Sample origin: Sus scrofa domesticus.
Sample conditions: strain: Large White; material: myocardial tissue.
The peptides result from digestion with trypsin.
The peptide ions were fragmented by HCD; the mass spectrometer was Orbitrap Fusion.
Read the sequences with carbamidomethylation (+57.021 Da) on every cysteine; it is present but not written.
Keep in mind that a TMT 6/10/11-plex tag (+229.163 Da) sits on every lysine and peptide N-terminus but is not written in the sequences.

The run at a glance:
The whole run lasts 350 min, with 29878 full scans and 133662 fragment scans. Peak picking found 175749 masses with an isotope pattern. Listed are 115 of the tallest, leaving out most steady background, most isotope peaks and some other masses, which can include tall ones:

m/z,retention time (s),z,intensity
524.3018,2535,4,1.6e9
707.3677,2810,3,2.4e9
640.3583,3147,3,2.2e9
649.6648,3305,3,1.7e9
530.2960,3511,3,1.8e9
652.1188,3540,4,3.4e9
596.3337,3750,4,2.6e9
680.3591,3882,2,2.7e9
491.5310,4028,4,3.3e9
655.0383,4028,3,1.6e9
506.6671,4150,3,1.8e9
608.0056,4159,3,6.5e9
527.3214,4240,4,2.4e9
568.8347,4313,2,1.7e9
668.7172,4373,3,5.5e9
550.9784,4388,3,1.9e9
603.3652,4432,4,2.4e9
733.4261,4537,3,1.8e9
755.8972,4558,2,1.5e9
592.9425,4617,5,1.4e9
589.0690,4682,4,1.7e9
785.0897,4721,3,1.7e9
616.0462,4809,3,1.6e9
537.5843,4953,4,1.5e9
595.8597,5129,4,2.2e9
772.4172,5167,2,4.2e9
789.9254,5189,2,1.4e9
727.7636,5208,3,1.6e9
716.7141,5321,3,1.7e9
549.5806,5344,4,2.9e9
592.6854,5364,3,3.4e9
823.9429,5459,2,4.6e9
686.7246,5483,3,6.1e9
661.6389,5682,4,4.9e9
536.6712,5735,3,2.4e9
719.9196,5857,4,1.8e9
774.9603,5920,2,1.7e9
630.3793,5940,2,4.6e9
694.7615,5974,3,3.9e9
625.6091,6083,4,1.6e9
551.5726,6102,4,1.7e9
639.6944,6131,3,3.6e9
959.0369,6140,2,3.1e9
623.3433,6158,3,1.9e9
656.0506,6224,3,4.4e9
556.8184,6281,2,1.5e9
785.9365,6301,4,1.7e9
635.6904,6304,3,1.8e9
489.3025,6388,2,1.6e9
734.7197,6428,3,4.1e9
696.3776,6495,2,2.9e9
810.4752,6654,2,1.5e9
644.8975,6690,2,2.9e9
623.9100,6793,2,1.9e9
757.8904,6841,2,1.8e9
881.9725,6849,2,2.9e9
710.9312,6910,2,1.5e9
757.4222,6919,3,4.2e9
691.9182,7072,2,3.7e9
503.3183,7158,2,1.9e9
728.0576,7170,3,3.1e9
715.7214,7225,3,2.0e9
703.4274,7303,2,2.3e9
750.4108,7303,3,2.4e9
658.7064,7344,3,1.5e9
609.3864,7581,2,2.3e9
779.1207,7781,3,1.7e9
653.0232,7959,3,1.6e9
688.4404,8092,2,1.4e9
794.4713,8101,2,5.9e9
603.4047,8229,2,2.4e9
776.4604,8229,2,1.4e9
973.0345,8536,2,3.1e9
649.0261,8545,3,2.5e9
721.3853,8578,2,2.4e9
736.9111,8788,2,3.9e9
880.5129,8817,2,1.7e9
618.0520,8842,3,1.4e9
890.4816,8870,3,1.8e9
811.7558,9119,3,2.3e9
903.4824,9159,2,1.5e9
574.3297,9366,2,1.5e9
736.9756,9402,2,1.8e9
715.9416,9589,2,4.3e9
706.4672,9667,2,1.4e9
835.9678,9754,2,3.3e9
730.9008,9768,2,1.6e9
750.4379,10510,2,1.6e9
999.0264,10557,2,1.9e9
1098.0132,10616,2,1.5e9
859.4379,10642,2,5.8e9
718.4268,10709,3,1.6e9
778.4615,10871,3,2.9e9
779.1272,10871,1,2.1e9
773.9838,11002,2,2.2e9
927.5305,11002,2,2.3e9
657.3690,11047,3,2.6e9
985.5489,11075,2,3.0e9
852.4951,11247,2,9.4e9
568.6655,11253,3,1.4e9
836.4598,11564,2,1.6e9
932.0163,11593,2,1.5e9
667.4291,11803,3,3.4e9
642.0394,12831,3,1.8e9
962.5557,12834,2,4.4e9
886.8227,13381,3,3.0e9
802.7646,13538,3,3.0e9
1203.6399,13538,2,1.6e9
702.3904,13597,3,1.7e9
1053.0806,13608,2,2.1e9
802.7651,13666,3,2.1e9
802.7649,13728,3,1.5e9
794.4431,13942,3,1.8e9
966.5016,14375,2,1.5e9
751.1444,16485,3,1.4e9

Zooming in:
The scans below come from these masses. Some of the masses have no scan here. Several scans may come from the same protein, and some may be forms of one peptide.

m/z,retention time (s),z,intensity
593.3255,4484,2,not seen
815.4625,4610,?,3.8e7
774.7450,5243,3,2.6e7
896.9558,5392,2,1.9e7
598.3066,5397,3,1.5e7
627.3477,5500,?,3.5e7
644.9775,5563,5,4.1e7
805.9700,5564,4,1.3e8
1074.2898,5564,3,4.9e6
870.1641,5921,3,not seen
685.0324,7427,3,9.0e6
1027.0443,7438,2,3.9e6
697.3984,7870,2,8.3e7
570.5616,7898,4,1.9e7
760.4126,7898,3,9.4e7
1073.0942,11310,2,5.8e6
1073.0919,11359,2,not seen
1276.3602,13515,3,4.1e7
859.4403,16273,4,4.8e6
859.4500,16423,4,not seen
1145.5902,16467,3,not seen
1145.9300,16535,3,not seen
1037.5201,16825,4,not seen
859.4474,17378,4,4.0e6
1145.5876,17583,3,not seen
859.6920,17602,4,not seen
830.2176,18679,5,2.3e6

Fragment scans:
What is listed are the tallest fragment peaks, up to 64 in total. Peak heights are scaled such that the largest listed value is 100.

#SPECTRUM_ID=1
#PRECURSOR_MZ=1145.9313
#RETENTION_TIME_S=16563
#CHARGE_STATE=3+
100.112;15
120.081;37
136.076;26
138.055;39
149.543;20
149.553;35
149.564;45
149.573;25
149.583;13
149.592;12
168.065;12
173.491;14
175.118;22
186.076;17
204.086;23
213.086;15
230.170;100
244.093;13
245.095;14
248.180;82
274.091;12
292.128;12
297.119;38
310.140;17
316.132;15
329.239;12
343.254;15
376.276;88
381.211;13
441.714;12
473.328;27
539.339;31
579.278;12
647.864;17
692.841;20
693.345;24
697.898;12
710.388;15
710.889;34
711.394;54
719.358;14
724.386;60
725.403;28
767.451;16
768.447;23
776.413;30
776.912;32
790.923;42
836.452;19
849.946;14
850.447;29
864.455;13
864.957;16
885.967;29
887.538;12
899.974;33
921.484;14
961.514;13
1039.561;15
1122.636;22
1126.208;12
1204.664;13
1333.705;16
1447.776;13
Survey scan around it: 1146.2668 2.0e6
Fragment assignments:
376.276 y1
768.447 y5
1122.636 y9
711.394 y12^2
719.358 b4
120.081 F immonium
136.076 Y immonium
230.170 tag ion
Match: ENM[Oxidation]VYQFQVAAMNIAGLGEPSAVSASFK selected as M+2
Conf.: 0.40
Runners-up: LTWTFNNNIIPAHFDRLNGHSELVIER (0.10); something else (0.50)
Source protein: Myomesin-1 (MYOM1, A0A5G2RCH7), if the peptide is right

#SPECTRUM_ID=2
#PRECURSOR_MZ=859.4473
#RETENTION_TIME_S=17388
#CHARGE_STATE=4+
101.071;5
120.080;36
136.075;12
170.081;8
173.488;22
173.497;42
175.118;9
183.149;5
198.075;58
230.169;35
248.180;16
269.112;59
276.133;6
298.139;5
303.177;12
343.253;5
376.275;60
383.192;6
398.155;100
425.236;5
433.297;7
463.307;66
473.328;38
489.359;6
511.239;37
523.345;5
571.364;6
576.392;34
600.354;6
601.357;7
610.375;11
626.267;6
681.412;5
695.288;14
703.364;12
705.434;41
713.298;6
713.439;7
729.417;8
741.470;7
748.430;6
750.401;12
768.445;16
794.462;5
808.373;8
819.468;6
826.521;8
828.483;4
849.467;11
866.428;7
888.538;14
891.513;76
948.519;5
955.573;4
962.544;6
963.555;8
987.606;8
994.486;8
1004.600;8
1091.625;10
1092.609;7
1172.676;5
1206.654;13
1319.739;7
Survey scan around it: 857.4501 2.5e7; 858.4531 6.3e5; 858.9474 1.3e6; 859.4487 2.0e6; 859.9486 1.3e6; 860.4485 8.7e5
Fragment assignments:
376.275 y1
523.345 y2
610.375 y3
681.412 y4
768.445 y5
703.364 b4
866.428 b5
994.486 b6
101.071 Q immonium
120.080 F immonium
136.075 Y immonium
230.169 tag ion
Match: ENMVYQFQVAAM[Oxidation]NIAGLGEPSAVSASFK selected as M+1
Conf.: 0.70
Runners-up: ENMVYQFQVAAMNIAGLGEP[Oxidation]SAVSASFK selected as M+1 (0.15); something else (0.15)
Source protein: Myomesin-1 (MYOM1, A0A5G2RCH7)

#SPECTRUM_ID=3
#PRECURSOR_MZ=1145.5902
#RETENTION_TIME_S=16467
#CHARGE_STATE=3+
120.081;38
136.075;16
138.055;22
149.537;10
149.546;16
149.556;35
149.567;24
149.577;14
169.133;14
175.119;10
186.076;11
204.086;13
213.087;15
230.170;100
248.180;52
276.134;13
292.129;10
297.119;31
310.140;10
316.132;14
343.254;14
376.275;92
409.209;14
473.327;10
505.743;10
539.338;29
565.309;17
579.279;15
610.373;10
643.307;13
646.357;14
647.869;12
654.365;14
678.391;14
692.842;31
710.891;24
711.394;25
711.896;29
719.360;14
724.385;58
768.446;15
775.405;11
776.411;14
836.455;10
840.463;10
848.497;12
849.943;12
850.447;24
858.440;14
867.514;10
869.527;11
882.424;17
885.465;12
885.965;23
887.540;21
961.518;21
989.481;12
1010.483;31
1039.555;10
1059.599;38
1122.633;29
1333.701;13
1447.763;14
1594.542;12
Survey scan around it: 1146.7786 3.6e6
Fragment assignments:
376.275 y1
610.373 y3
768.446 y5
867.514 y6
1122.633 y9
711.394 y12^2
719.360 b4
882.424 b5
1010.483 b6
120.081 F immonium
136.075 Y immonium
230.170 tag ion
711.896 y12^2+i
Match: ENM[Oxidation]VYQFQVAAMNIAGLGEPSAVSASFK selected as M+1
Conf.: 0.90
Source protein: Myomesin-1 (MYOM1, A0A5G2RCH7)

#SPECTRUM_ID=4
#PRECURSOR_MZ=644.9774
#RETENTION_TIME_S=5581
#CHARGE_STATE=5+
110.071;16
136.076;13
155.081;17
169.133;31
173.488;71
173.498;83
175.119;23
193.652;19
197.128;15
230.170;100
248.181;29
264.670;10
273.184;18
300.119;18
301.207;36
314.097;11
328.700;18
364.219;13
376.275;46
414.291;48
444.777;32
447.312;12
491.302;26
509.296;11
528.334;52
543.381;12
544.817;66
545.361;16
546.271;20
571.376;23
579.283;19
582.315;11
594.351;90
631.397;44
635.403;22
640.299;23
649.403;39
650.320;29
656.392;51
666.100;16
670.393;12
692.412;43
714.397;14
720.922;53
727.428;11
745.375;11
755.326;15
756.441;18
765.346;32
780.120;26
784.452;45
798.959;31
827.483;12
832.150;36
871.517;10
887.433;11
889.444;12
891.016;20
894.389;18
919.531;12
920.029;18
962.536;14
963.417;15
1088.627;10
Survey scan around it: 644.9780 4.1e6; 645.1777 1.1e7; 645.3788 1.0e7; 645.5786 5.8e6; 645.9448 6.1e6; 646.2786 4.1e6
Fragment assignments:
376.275 y1
631.397 y4
444.777 y6^2
509.296 y7^2
1088.627 y8
544.817 y8^2
594.351 y9^2
692.412 y11^2
720.922 y12^2
756.441 y13^2
962.536 y17^2
780.120 y19^3
832.150 y21^3
301.207 b1
414.291 b2
528.334 b3
656.392 b4
727.428 b5
784.452 b6
649.403 b9^2
798.959 b12^2
891.016 b14^2
919.531 b15^2
871.517 y6-NH3
155.081 int(GP)
169.133 int(PV-CO)
197.128 int(PV)
300.119 int(PSD)
571.376 int(GVGK)
230.170 tag ion
920.029 b15^2+i
Match: AINQAGVGKPSDLAGPVVAETRPGTK
Conf.: 0.99
Source protein: Myomesin-1 (MYOM1, A0A5G2RCH7)

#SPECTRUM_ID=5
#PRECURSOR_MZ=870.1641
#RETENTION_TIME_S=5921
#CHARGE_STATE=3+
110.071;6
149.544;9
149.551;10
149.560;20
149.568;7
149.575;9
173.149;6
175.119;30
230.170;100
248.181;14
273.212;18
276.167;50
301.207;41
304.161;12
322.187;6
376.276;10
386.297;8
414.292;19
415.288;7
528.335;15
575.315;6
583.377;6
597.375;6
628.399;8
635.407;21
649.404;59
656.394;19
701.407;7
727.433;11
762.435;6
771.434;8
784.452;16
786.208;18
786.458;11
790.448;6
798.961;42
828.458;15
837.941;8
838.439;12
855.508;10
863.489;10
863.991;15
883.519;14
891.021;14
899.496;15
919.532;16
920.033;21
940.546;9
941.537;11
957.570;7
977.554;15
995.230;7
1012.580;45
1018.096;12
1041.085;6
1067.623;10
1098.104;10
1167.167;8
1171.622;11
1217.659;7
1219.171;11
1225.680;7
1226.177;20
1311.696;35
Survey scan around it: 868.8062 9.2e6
Compared with scan 4, this peptide measures about 612.38 Da lighter. Shared peaks include that scan's b3, b4, b5, b6, b9^2, b12^2, b14^2 and b15^2.
Fragment assignments:
175.119 y1
276.167 y2
575.315 y5
771.434 y7
828.458 y8
899.496 y9
1012.580 y10
1311.696 y13
863.489 y15^2
941.537 y17^2
1041.085 y19^2
1098.104 y20^2
301.207 b1
414.292 b2
528.335 b3
656.394 b4
727.433 b5
784.452 b6
883.519 b7
940.546 b8
649.404 b9^2
798.961 b12^2
855.508 b13^2
891.021 b14^2
919.532 b15^2
1167.167 b20^2
790.448 b12-NH3^2
273.212 a1
386.297 a2
628.399 a4
415.288 int(GK)
230.170 tag ion
863.991 y15^2+i
920.033 b15^2+i
Match: AINQAGVGKPSDLAGPVVAETR
Conf.: 0.99
Source protein: Myomesin-1 (MYOM1, A0A5G2RCH7)

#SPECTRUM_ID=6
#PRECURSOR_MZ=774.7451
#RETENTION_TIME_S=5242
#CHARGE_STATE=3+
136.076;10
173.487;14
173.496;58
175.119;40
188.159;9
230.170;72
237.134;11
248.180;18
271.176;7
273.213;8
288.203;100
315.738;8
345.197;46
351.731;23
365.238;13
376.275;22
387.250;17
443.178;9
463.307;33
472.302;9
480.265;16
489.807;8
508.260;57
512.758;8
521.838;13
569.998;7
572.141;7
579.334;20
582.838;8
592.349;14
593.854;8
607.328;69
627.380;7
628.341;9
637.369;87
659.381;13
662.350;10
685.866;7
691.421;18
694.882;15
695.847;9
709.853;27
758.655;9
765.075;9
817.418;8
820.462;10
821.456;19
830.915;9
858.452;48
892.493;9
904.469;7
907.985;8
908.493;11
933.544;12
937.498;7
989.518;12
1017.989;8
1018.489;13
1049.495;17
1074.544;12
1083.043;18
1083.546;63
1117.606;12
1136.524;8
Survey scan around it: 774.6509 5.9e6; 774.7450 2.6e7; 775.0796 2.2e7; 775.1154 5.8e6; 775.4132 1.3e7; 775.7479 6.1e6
Fragment assignments:
376.275 y1
463.307 y2
592.349 y3
691.421 y4
820.462 y5
933.544 y6
593.854 y8^2
637.369 y9^2
694.882 y10^2
858.452 y13^2
907.985 y14^2
989.518 y15^2
345.197 b1
508.260 b2
607.328 b3
1049.495 b7
1136.524 b8
480.265 a2
579.334 a3
443.178 int(PTED)
136.076 Y immonium
230.170 tag ion
908.493 y14^2+i
Match: DYVPTEDSPRLEVESK
Conf.: 0.99
Source protein: Myomesin-1 (MYOM1, A0A5G2RCH7)

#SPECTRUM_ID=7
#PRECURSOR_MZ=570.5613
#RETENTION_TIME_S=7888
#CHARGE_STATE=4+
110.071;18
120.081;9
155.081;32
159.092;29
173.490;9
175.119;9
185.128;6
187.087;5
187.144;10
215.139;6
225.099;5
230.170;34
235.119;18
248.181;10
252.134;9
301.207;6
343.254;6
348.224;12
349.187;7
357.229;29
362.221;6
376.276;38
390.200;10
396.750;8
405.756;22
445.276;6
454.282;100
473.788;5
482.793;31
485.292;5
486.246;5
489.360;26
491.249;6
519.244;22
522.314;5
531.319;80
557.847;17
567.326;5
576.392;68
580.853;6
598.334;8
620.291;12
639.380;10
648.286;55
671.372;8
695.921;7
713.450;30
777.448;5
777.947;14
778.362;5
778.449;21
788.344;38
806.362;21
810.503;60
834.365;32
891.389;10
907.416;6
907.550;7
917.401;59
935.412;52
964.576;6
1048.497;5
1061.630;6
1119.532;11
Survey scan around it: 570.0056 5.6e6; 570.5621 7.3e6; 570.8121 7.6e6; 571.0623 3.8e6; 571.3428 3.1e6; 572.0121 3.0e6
Fragment assignments:
376.276 y1
489.360 y2
576.392 y3
713.450 y4
357.229 y4^2
810.503 y5
405.756 y5^2
907.550 y6
454.282 y6^2
964.576 y7
482.793 y7^2
1061.630 y8
531.319 y8^2
580.853 y9^2
390.200 b1
519.244 b2
648.286 b3
834.365 b4
935.412 b5
1048.497 b6
1119.532 b7
348.224 y4-H2O^2
396.750 y5-H2O^2
445.276 y6-H2O^2
473.788 y7-H2O^2
522.314 y8-H2O^2
917.401 b5-H2O
491.249 a2
620.291 a3
907.416 a5
155.081 int(PG)
185.128 int(IA)
187.144 int(TI-CO)
215.139 int(TI)
225.099 int(HS)
235.119 int(PH)
252.134 int(PGP)
349.187 int(PGPP)
486.246 int(PGPPH)
110.071 H immonium
159.092 W immonium
230.170 tag ion
Match: CEEWTIAVPGPPHSLK
Conf.: 0.99
Source protein: Myomesin-1 (MYOM1, A0A5G2RCH7)

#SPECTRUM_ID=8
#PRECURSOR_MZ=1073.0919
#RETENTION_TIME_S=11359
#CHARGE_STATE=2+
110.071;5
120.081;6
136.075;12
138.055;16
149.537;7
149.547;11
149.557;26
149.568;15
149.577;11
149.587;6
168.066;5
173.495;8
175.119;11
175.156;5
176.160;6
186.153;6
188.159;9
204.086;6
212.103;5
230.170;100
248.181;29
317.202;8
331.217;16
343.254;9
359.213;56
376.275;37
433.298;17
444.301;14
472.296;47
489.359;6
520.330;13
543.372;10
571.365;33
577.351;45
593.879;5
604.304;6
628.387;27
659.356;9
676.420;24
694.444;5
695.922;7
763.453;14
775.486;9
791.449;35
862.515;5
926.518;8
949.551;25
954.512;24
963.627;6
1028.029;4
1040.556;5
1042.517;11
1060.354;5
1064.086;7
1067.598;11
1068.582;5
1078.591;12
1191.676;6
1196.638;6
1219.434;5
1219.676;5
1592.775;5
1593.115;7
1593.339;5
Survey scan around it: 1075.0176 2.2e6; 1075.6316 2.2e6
Fragment assignments:
376.275 y1
433.298 y2
520.330 y3
577.351 y4
676.420 y5
775.486 y6
862.515 y7
949.551 y8
1078.591 y9
1191.676 y10
359.213 b1
472.296 b2
571.365 b3
628.387 b4
791.449 b5
954.512 b6
1067.598 b7
1196.638 b8
331.217 a1
444.301 a2
543.372 a3
763.453 a5
926.518 a6
1064.086 prec-H2O^2
136.075 Y immonium
230.170 tag ion
Match: ELVGYYIESSVVGSGK
Conf.: 0.99
Source protein: Myomesin-1 (MYOM1, A0A5G2RCH7)

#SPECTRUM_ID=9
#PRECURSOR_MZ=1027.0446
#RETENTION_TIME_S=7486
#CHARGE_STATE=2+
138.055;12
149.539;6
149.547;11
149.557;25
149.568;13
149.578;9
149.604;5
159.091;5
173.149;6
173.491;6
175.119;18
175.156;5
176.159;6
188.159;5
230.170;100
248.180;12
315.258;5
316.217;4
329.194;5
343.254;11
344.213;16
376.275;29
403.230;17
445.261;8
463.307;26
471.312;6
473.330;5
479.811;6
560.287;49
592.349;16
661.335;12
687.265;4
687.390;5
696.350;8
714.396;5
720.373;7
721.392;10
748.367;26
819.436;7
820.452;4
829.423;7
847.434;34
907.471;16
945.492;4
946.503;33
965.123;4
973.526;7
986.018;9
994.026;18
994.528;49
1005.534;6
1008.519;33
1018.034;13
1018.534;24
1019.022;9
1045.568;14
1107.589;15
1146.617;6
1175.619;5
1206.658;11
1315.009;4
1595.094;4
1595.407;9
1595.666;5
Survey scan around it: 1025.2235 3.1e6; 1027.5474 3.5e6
Fragment assignments:
376.275 y1
463.307 y2
592.349 y3
721.392 y4
907.471 y5
1008.519 y6
1107.589 y7
1206.658 y8
344.213 b1
445.261 b2
560.287 b3
661.335 b4
748.367 b5
847.434 b6
946.503 b7
1045.568 b8
1146.617 b9
829.423 b6-H2O
316.217 a1
720.373 a5
819.436 a6
1018.034 prec-H2O^2
1018.534 prec-NH3^2
159.091 W immonium
230.170 tag ion
Match: NTDTSVVVTWEESK
Conf.: 0.99
Source protein: Myomesin-1 (MYOM1, A0A5G2RCH7)

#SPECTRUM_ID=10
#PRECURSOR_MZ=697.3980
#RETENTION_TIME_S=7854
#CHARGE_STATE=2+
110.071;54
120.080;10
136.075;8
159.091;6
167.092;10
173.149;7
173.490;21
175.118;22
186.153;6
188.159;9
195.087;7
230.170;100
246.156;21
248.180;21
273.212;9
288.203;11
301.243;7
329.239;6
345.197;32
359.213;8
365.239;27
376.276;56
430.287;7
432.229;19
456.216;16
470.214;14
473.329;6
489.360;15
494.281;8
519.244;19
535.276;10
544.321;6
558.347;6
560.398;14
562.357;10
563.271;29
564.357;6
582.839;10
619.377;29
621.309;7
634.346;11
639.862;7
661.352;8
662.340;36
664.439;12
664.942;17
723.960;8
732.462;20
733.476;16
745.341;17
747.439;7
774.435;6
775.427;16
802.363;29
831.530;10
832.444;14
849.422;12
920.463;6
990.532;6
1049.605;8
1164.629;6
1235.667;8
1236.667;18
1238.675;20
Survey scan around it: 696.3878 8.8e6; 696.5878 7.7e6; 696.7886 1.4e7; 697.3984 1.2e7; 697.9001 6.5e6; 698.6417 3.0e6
Fragment assignments:
376.276 y1
562.357 y2
619.377 y3
732.462 y4
831.530 y5
1049.605 y7
345.197 b1
432.229 b2
563.271 b3
662.340 b4
775.427 b5
832.444 b6
535.276 a3
634.346 a4
159.091 W immonium
230.170 tag ion
Match: DSMVLGWK
Conf.: 0.99
Source protein: Myomesin-1 (MYOM1, A0A5G2RCH7)

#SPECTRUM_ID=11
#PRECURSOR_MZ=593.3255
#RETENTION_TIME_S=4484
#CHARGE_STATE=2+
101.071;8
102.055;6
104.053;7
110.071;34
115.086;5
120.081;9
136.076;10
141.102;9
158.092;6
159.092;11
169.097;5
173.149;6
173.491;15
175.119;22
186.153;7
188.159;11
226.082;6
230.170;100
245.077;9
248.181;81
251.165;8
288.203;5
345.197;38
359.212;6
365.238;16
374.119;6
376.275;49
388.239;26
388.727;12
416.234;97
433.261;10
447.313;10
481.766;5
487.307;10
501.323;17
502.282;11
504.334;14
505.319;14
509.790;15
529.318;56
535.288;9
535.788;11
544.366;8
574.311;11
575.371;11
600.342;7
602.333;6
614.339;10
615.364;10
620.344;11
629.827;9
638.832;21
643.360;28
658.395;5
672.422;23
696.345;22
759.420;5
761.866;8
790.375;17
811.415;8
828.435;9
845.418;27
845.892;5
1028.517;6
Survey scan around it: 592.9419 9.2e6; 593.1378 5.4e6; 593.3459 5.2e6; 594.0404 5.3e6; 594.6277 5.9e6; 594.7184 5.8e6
Fragment assignments:
175.119 y1
359.212 b1
416.234 b2
602.333 b4
158.092 y1-NH3
388.239 a2
487.307 a3
102.055 E immonium
120.081 F immonium
136.076 Y immonium
230.170 tag ion
Match: EGVSYVFR
Conf.: 0.95
Source protein: Myomesin-1 (MYOM1, A0A5G2RCH7)

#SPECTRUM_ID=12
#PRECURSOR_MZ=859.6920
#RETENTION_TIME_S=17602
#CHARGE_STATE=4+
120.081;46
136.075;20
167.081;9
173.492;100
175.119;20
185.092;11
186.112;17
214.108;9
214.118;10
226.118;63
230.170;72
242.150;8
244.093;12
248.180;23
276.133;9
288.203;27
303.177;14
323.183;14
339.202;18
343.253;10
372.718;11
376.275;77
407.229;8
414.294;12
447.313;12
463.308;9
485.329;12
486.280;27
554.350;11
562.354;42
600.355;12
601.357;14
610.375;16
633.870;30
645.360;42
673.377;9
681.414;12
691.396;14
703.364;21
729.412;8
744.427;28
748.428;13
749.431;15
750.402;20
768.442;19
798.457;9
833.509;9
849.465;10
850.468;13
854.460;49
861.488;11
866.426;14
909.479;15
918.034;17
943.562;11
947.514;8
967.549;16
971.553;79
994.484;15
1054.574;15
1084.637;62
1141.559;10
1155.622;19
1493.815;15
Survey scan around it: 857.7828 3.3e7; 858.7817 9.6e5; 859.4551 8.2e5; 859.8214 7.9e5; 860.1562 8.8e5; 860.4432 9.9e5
Fragment assignments:
376.275 y1
610.375 y3
681.414 y4
768.442 y5
703.364 b4
866.426 b5
994.484 b6
1141.559 b7
120.081 F immonium
136.075 Y immonium
230.170 tag ion
Match: ENMVYQFQVAAM[Oxidation]NIAGLGEPSAVSASFK selected as M+2
Conf.: 0.55
Runners-up: ENMVYQFQVAAM[Oxidation]N[Deamidated]IAGLGEPSAVSASFK selected as M+1 (0.15); ENMVYQFQVAAMNIAGLGEP[Oxidation]SAVSASFK selected as M+2 (0.10); something else (0.20)
Source protein: Myomesin-1 (MYOM1, A0A5G2RCH7)

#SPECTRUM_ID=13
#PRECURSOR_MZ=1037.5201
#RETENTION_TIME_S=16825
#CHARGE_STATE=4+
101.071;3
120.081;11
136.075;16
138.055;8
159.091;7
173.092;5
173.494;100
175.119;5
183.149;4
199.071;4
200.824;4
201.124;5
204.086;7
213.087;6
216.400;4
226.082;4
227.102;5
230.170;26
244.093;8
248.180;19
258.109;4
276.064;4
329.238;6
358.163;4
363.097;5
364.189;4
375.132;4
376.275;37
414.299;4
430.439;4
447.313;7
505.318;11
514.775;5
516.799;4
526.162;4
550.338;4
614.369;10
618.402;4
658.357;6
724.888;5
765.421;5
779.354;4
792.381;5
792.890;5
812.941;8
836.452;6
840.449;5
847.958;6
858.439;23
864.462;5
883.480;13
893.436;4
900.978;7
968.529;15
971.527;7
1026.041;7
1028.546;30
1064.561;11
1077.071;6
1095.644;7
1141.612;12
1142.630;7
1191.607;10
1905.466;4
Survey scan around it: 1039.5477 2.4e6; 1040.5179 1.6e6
Fragment assignments:
175.119 y1
516.799 y6^2
847.958 y12^2
883.480 y13^2
968.529 y15^2
1026.041 y16^2
1191.607 y19^2
614.369 b4
858.439 b6
971.527 b7
1028.546 b8
1141.612 b9
358.163 int(EDL)
363.097 int(SCD)
375.132 int(CDV)
526.162 int(YSCD)
136.075 Y immonium
230.170 tag ion
Match: DLGVEDLGIYSCDVTETDGIAASYLIDEEELKR
Conf.: 0.90
Source protein: Myomesin-1 (MYOM1, A0A5G2RCH7)

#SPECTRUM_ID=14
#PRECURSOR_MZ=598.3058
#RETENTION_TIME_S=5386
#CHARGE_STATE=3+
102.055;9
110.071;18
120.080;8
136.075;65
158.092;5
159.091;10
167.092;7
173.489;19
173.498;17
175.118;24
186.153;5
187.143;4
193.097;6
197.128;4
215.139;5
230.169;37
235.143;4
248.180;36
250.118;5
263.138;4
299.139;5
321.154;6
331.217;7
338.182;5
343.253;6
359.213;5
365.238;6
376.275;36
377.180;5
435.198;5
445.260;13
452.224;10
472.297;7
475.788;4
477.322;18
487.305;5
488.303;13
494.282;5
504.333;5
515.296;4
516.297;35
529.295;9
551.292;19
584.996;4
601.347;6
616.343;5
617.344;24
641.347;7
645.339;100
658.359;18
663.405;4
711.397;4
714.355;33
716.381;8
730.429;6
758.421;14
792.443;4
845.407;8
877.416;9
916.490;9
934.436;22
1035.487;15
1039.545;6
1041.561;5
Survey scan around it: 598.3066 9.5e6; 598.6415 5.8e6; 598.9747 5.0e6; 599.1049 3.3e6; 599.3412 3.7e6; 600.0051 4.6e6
Fragment assignments:
175.118 y1
338.182 y2
452.224 y3
551.292 y4
714.355 y5
877.416 y6
934.436 y7
1035.487 y8
331.217 b1
445.260 b3
516.297 b4
645.339 b5
758.421 b6
916.490 b8
158.092 y1-NH3
321.154 y2-NH3
435.198 y3-NH3
488.303 a4
617.344 a5
730.429 a6
187.143 int(IT-CO)
197.128 int(IT-H2O)
215.139 int(IT)
235.143 int(YV-CO)
263.138 int(YV)
377.180 int(YVN)
102.055 E immonium
136.075 Y immonium
230.169 tag ion
Match: TGGAEITGYYVNYR
Conf.: 0.99
Source protein: Myomesin-1 (MYOM1, A0A5G2RCH7)

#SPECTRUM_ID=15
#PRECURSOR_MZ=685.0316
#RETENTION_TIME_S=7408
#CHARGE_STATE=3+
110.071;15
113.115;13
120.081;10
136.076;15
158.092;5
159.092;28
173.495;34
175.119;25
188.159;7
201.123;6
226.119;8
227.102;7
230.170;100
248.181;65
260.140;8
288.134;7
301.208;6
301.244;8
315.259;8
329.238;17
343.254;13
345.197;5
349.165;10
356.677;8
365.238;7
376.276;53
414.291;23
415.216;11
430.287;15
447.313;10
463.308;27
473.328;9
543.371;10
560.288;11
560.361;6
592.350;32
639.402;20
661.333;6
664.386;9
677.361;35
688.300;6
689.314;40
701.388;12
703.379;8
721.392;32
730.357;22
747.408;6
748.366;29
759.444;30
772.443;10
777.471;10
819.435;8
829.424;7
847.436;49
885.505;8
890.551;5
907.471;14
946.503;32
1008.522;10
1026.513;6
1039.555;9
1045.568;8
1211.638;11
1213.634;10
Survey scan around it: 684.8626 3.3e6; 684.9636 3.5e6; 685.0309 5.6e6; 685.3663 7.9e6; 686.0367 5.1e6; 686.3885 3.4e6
Same neutral mass as scan 9, at another charge. The peaks in common include scan 9's b7, b8, y1, y2, y3, y4, y5 and y6.
Fragment assignments:
376.276 y1
463.308 y2
592.350 y3
721.392 y4
907.471 y5
1008.522 y6
747.408 y11^2
560.288 b3
661.333 b4
748.366 b5
847.436 b6
946.503 b7
1045.568 b8
703.379 y4-H2O
730.357 b5-H2O
829.424 b6-H2O
819.435 a6
159.092 W immonium
230.170 tag ion
Match: NTDTSVVVTWEESK
Conf.: 0.99
Source protein: Myomesin-1 (MYOM1, A0A5G2RCH7)

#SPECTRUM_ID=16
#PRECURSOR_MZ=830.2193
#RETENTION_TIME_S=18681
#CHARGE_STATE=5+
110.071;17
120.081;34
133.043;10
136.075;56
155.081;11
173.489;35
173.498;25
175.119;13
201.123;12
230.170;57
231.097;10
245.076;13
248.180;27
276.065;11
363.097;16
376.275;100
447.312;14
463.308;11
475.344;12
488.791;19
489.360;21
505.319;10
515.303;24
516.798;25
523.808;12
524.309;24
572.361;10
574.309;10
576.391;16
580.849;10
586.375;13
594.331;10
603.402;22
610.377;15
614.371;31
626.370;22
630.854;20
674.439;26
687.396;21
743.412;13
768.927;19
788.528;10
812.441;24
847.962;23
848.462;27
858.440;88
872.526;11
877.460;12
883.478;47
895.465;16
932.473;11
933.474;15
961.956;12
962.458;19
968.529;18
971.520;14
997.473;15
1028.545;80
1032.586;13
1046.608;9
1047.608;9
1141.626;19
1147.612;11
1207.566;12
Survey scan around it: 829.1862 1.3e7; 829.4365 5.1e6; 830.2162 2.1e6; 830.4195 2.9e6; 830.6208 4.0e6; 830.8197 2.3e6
The same neutral mass as scan 13, at another charge, but 31 min later. The peaks in common include that scan's b7, b8, b9, y1, y6^2, y12^2, y13^2 and y15^2.
Fragment assignments:
175.119 y1
1032.586 y6
516.798 y6^2
1147.612 y7
574.309 y7^2
630.854 y8^2
687.396 y9^2
768.927 y10^2
812.441 y11^2
847.962 y12^2
883.478 y13^2
968.529 y15^2
515.303 b3
614.371 b4
743.412 b5
858.440 b6
971.520 b7
1028.545 b8
1141.626 b9
586.375 a4
201.123 int(VT)
231.097 int(TE)
245.076 int(ED)
276.065 int(CD)
363.097 int(SCD)
133.043 C(cam) immonium
136.075 Y immonium
230.170 tag ion
848.462 y12^2+i
Match: DLGVEDLGIYSCDVTETDGIAASYLIDEEELKR
Conf.: 0.99
Source protein: Myomesin-1 (MYOM1, A0A5G2RCH7)

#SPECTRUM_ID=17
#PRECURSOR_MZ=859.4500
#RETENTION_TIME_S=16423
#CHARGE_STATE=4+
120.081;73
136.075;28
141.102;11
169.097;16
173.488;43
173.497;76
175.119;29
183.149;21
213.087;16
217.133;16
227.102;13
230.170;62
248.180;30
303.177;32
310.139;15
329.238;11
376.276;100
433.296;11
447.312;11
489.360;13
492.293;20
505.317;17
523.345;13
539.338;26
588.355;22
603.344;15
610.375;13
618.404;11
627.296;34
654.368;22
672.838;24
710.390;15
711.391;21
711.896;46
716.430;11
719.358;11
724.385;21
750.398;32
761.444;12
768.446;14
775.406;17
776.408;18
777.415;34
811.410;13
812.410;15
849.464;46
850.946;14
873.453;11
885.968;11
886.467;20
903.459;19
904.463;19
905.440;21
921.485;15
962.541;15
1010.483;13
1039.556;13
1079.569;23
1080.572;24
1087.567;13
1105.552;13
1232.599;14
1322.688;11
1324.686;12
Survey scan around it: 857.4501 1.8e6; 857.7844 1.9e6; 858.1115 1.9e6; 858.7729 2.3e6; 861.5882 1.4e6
Fragment assignments:
376.276 y1
523.345 y2
610.375 y3
768.446 y5
711.391 y12^2
719.358 b4
1010.483 b6
120.081 F immonium
136.075 Y immonium
230.170 tag ion
711.896 y12^2+i
Match: ENM[Oxidation]VYQFQVAAMNIAGLGEPSAVSASFK selected as M+1
Conf.: 0.70
Runners-up: something else (0.30)
Source protein: Myomesin-1 (MYOM1, A0A5G2RCH7), if the peptide is right

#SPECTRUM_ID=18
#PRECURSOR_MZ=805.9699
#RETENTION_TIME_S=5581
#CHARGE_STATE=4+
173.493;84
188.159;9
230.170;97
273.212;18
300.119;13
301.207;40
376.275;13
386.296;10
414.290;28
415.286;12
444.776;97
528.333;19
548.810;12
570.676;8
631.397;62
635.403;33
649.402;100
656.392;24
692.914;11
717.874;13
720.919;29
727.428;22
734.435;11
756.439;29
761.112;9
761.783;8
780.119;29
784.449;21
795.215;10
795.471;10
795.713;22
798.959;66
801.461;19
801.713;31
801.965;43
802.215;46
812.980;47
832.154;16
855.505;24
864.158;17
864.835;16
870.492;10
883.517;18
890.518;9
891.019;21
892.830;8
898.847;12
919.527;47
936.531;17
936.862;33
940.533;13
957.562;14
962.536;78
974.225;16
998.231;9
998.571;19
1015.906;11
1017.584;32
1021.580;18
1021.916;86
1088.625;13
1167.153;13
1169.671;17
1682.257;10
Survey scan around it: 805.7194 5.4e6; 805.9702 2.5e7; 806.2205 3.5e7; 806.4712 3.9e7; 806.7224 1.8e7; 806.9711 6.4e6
Same neutral mass as scan 4, at another charge and at about the same time. The peaks in common include that scan's y4, y6^2, y8, y12^2, y13^2, y17^2, y19^3 and y21^3.
Fragment assignments:
376.275 y1
631.397 y4
444.776 y6^2
1017.584 y7
1088.625 y8
720.919 y12^2
756.439 y13^2
812.980 y14^2
870.492 y15^2
962.536 y17^2
761.112 y18^3
1169.671 y19^2
780.119 y19^3
832.154 y21^3
936.531 y24^3
974.225 y25^3
301.207 b1
414.290 b2
528.333 b3
656.392 b4
727.428 b5
784.449 b6
883.517 b7
940.533 b8
649.402 b9^2
798.959 b12^2
855.505 b13^2
891.019 b14^2
919.527 b15^2
1167.153 b20^2
864.158 b22^3
273.212 a1
386.296 a2
801.461 prec-H2O^4
801.713 prec-NH3^4
300.119 int(PSD)
415.286 int(GK)
230.170 tag ion
801.965 prec-NH3^4+i
802.215 prec-NH3^4+2i
936.862 y24^3+i
Match: AINQAGVGKPSDLAGPVVAETRPGTK
Conf.: 0.99
Source protein: Myomesin-1 (MYOM1, A0A5G2RCH7)

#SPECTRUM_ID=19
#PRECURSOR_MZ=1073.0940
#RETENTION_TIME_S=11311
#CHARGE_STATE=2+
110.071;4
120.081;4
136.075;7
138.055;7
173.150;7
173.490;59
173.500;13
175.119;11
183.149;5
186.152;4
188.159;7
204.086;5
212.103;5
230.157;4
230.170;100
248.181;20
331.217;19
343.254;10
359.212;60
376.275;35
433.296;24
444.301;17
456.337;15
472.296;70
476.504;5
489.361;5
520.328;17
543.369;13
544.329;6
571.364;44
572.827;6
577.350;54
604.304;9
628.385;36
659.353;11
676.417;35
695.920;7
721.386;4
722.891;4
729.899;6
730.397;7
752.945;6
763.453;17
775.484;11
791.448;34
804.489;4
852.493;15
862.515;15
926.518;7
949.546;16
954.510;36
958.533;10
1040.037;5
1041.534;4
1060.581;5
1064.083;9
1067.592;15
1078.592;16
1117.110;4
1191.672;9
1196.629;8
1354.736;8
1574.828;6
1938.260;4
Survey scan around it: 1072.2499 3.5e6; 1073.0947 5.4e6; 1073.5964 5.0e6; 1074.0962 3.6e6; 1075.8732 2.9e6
The same precursor as scan 8. Shared peaks include scan 8's y3, y4, y5, y6, y7, y8, y9 and y10.
Fragment assignments:
376.275 y1
433.296 y2
520.328 y3
577.350 y4
676.417 y5
775.484 y6
862.515 y7
949.546 y8
1078.592 y9
1191.672 y10
1354.736 y11
1574.828 y13
359.212 b1
472.296 b2
571.364 b3
628.385 b4
791.448 b5
954.510 b6
1067.592 b7
1196.629 b8
1060.581 y9-H2O
331.217 a1
444.301 a2
543.369 a3
763.453 a5
926.518 a6
1064.083 prec-H2O^2
136.075 Y immonium
230.170 tag ion
Match: ELVGYYIESSVVGSGK
Conf.: 0.99
Source protein: Myomesin-1 (MYOM1, A0A5G2RCH7)

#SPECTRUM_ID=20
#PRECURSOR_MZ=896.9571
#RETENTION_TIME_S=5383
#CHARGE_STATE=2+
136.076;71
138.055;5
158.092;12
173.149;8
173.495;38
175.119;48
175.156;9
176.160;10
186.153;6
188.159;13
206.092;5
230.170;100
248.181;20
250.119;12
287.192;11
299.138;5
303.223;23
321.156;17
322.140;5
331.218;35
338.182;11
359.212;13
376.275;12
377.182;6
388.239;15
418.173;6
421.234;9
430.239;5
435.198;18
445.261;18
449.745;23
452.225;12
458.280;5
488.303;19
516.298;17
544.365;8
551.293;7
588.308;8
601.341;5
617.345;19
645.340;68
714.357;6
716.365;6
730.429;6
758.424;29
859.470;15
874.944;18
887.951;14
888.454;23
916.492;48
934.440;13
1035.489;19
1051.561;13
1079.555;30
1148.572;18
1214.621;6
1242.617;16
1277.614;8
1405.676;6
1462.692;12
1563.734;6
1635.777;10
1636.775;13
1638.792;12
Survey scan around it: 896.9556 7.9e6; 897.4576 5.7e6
The same neutral mass as scan 14, in a different charge state and at about the same time. Shared peaks include that scan's b8, y1, y2, y3, y4, y5, y7 and y8.
Fragment assignments:
175.119 y1
338.182 y2
452.225 y3
551.293 y4
714.357 y5
934.440 y7
1035.489 y8
1148.572 y9
1277.614 y10
1405.676 y12
1462.692 y13
331.218 b1
388.239 b2
445.261 b3
516.298 b4
645.340 b5
758.424 b6
859.470 b7
916.492 b8
1079.555 b9
1242.617 b10
158.092 y1-NH3
321.156 y2-NH3
435.198 y3-NH3
303.223 a1
488.303 a4
617.345 a5
730.429 a6
1051.561 a9
1214.621 a10
887.951 prec-H2O^2
322.140 int(TGY)
377.182 int(YVN)
136.076 Y immonium
230.170 tag ion
888.454 prec-H2O^2+i
Match: TGGAEITGYYVNYR
Conf.: 0.99
Source protein: Myomesin-1 (MYOM1, A0A5G2RCH7)

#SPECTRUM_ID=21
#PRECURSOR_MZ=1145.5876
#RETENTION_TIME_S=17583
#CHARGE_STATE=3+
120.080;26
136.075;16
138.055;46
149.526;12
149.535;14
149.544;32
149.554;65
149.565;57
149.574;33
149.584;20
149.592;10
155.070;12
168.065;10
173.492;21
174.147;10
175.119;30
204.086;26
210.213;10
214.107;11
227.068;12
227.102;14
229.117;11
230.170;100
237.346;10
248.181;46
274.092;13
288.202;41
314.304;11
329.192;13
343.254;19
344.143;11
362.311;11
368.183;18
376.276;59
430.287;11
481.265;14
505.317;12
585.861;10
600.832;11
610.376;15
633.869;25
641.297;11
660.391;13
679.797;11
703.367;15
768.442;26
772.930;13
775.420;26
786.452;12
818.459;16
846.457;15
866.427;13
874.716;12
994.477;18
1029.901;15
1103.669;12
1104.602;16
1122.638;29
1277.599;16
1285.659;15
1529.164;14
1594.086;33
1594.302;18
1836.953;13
Fragment assignments:
376.276 y1
610.376 y3
768.442 y5
1122.638 y9
775.420 y14^2
703.367 b4
866.427 b5
994.477 b6
120.080 F immonium
136.075 Y immonium
230.170 tag ion
Match: ENMVYQFQVAAM[Oxidation]NIAGLGEPSAVSASFK selected as M+1
Conf.: 0.75
Runners-up: something else (0.25)
Source protein: Myomesin-1 (MYOM1, A0A5G2RCH7), if the peptide is right

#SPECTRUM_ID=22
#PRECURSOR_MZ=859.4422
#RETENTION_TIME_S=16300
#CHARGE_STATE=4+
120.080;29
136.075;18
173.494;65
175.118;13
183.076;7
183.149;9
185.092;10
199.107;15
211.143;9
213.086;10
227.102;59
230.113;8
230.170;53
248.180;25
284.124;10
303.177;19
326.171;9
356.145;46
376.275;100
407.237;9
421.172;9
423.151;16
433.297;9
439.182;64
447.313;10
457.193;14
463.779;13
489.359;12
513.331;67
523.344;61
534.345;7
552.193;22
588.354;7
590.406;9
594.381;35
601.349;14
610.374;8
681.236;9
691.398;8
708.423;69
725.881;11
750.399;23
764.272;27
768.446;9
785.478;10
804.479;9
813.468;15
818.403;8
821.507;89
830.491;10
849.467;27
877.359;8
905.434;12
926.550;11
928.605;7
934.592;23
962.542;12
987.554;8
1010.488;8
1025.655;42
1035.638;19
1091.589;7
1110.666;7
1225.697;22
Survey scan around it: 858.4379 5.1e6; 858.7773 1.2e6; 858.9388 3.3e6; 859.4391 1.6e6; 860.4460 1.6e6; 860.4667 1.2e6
Fragment assignments:
376.275 y1
523.344 y2
610.374 y3
768.446 y5
1010.488 b6
120.080 F immonium
136.075 Y immonium
230.170 tag ion
Match: ENM[Oxidation]VYQFQVAAMNIAGLGEPSAVSASFK selected as M+1
Conf.: 0.55
Runners-up: something else (0.45)
Source protein: Myomesin-1 (MYOM1, A0A5G2RCH7), if the peptide is right

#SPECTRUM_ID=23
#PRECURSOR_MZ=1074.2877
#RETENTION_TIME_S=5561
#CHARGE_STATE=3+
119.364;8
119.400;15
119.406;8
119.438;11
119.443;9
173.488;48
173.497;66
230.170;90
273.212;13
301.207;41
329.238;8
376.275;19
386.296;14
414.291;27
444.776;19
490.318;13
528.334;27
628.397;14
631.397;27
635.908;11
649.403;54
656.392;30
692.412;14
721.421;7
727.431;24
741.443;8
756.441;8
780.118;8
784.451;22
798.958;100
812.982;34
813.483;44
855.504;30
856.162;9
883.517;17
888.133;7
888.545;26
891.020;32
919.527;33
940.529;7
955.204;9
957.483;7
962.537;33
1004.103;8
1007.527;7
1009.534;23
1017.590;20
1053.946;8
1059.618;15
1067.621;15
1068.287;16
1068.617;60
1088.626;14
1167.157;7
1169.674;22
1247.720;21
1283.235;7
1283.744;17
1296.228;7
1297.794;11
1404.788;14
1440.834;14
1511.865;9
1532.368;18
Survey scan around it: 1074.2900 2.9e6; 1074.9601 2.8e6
Same neutral mass as scan 18, at another charge and at about the same time. The peaks in common include that scan's y4, y6^2, y7, y8, y13^2, y14^2, y17^2 and y19^2.
Fragment assignments:
376.275 y1
631.397 y4
888.545 y6
444.776 y6^2
1017.590 y7
1088.626 y8
692.412 y11^2
1440.834 y12
1511.865 y13
756.441 y13^2
812.982 y14^2
962.537 y17^2
1169.674 y19^2
1247.720 y21^2
1283.235 y22^2
301.207 b1
414.291 b2
528.334 b3
656.392 b4
727.431 b5
784.451 b6
883.517 b7
1297.794 b9
649.403 b9^2
741.443 b11^2
798.958 b12^2
855.504 b13^2
891.020 b14^2
919.527 b15^2
1167.157 b20^2
273.212 a1
386.296 a2
628.397 a4
1068.287 prec-H2O^3
1068.617 prec-NH3^3
230.170 tag ion
813.483 y14^2+i
1283.744 y22^2+i
Match: AINQAGVGKPSDLAGPVVAETRPGTK
Conf.: 0.99
Source protein: Myomesin-1 (MYOM1, A0A5G2RCH7)

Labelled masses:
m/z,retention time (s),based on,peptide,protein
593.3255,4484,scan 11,EGVSYVFR,MYOM1
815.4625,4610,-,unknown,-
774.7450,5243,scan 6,DYVPTEDSPRLEVESK,MYOM1
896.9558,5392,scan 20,TGGAEITGYYVNYR,MYOM1
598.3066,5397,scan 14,TGGAEITGYYVNYR,MYOM1
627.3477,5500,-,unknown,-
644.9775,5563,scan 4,AINQAGVGKPSDLAGPVVAETRPGTK,MYOM1
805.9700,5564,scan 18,AINQAGVGKPSDLAGPVVAETRPGTK,MYOM1
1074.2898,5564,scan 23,AINQAGVGKPSDLAGPVVAETRPGTK,MYOM1
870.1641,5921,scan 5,AINQAGVGKPSDLAGPVVAETR,MYOM1
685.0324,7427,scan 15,NTDTSVVVTWEESK,MYOM1
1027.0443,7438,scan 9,NTDTSVVVTWEESK,MYOM1
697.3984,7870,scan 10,DSMVLGWK,MYOM1
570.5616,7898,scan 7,CEEWTIAVPGPPHSLK,MYOM1
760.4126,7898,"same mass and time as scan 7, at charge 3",CEEWTIAVPGPPHSLK,MYOM1
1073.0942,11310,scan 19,ELVGYYIESSVVGSGK,MYOM1
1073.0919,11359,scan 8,ELVGYYIESSVVGSGK,MYOM1
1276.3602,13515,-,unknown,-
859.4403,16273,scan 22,ENM[Oxidation]VYQFQVAAMNIAGLGEPSAVSASFK selected as M+1 (uncertain),"MYOM1, if the peptide is right"
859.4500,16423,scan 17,ENM[Oxidation]VYQFQVAAMNIAGLGEPSAVSASFK selected as M+1 (uncertain),"MYOM1, if the peptide is right"
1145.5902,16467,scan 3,ENM[Oxidation]VYQFQVAAMNIAGLGEPSAVSASFK selected as M+1,MYOM1
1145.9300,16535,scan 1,ENM[Oxidation]VYQFQVAAMNIAGLGEPSAVSASFK selected as M+2 (only a guess),"MYOM1, if the peptide is right"
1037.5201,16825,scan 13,DLGVEDLGIYSCDVTETDGIAASYLIDEEELKR,MYOM1
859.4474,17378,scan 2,ENMVYQFQVAAM[Oxidation]NIAGLGEPSAVSASFK selected as M+1 (site uncertain),MYOM1
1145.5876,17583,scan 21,ENMVYQFQVAAM[Oxidation]NIAGLGEPSAVSASFK selected as M+1 (uncertain),"MYOM1, if the peptide is right"
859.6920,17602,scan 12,ENMVYQFQVAAM[Oxidation]NIAGLGEPSAVSASFK selected as M+2 (modification uncertain),MYOM1
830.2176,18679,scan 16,DLGVEDLGIYSCDVTETDGIAASYLIDEEELKR,MYOM1

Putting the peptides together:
- Scans 2, 3, 4, 5, 6, 7, 8, 9, 10, 11, 12, 13, 14, 15, 16, 18, 19, 20 and 23: 11 peptides of Myomesin-1 (MYOM1, A0A5G2RCH7). These scans cover residues 717-730, 734-749, 819-826, 831-844, 874-917, 978-985, 988-1013, 1045-1060 and 1070-1102 of its 1559 residues. Scans 1, 17, 21 and 22 may belong here too.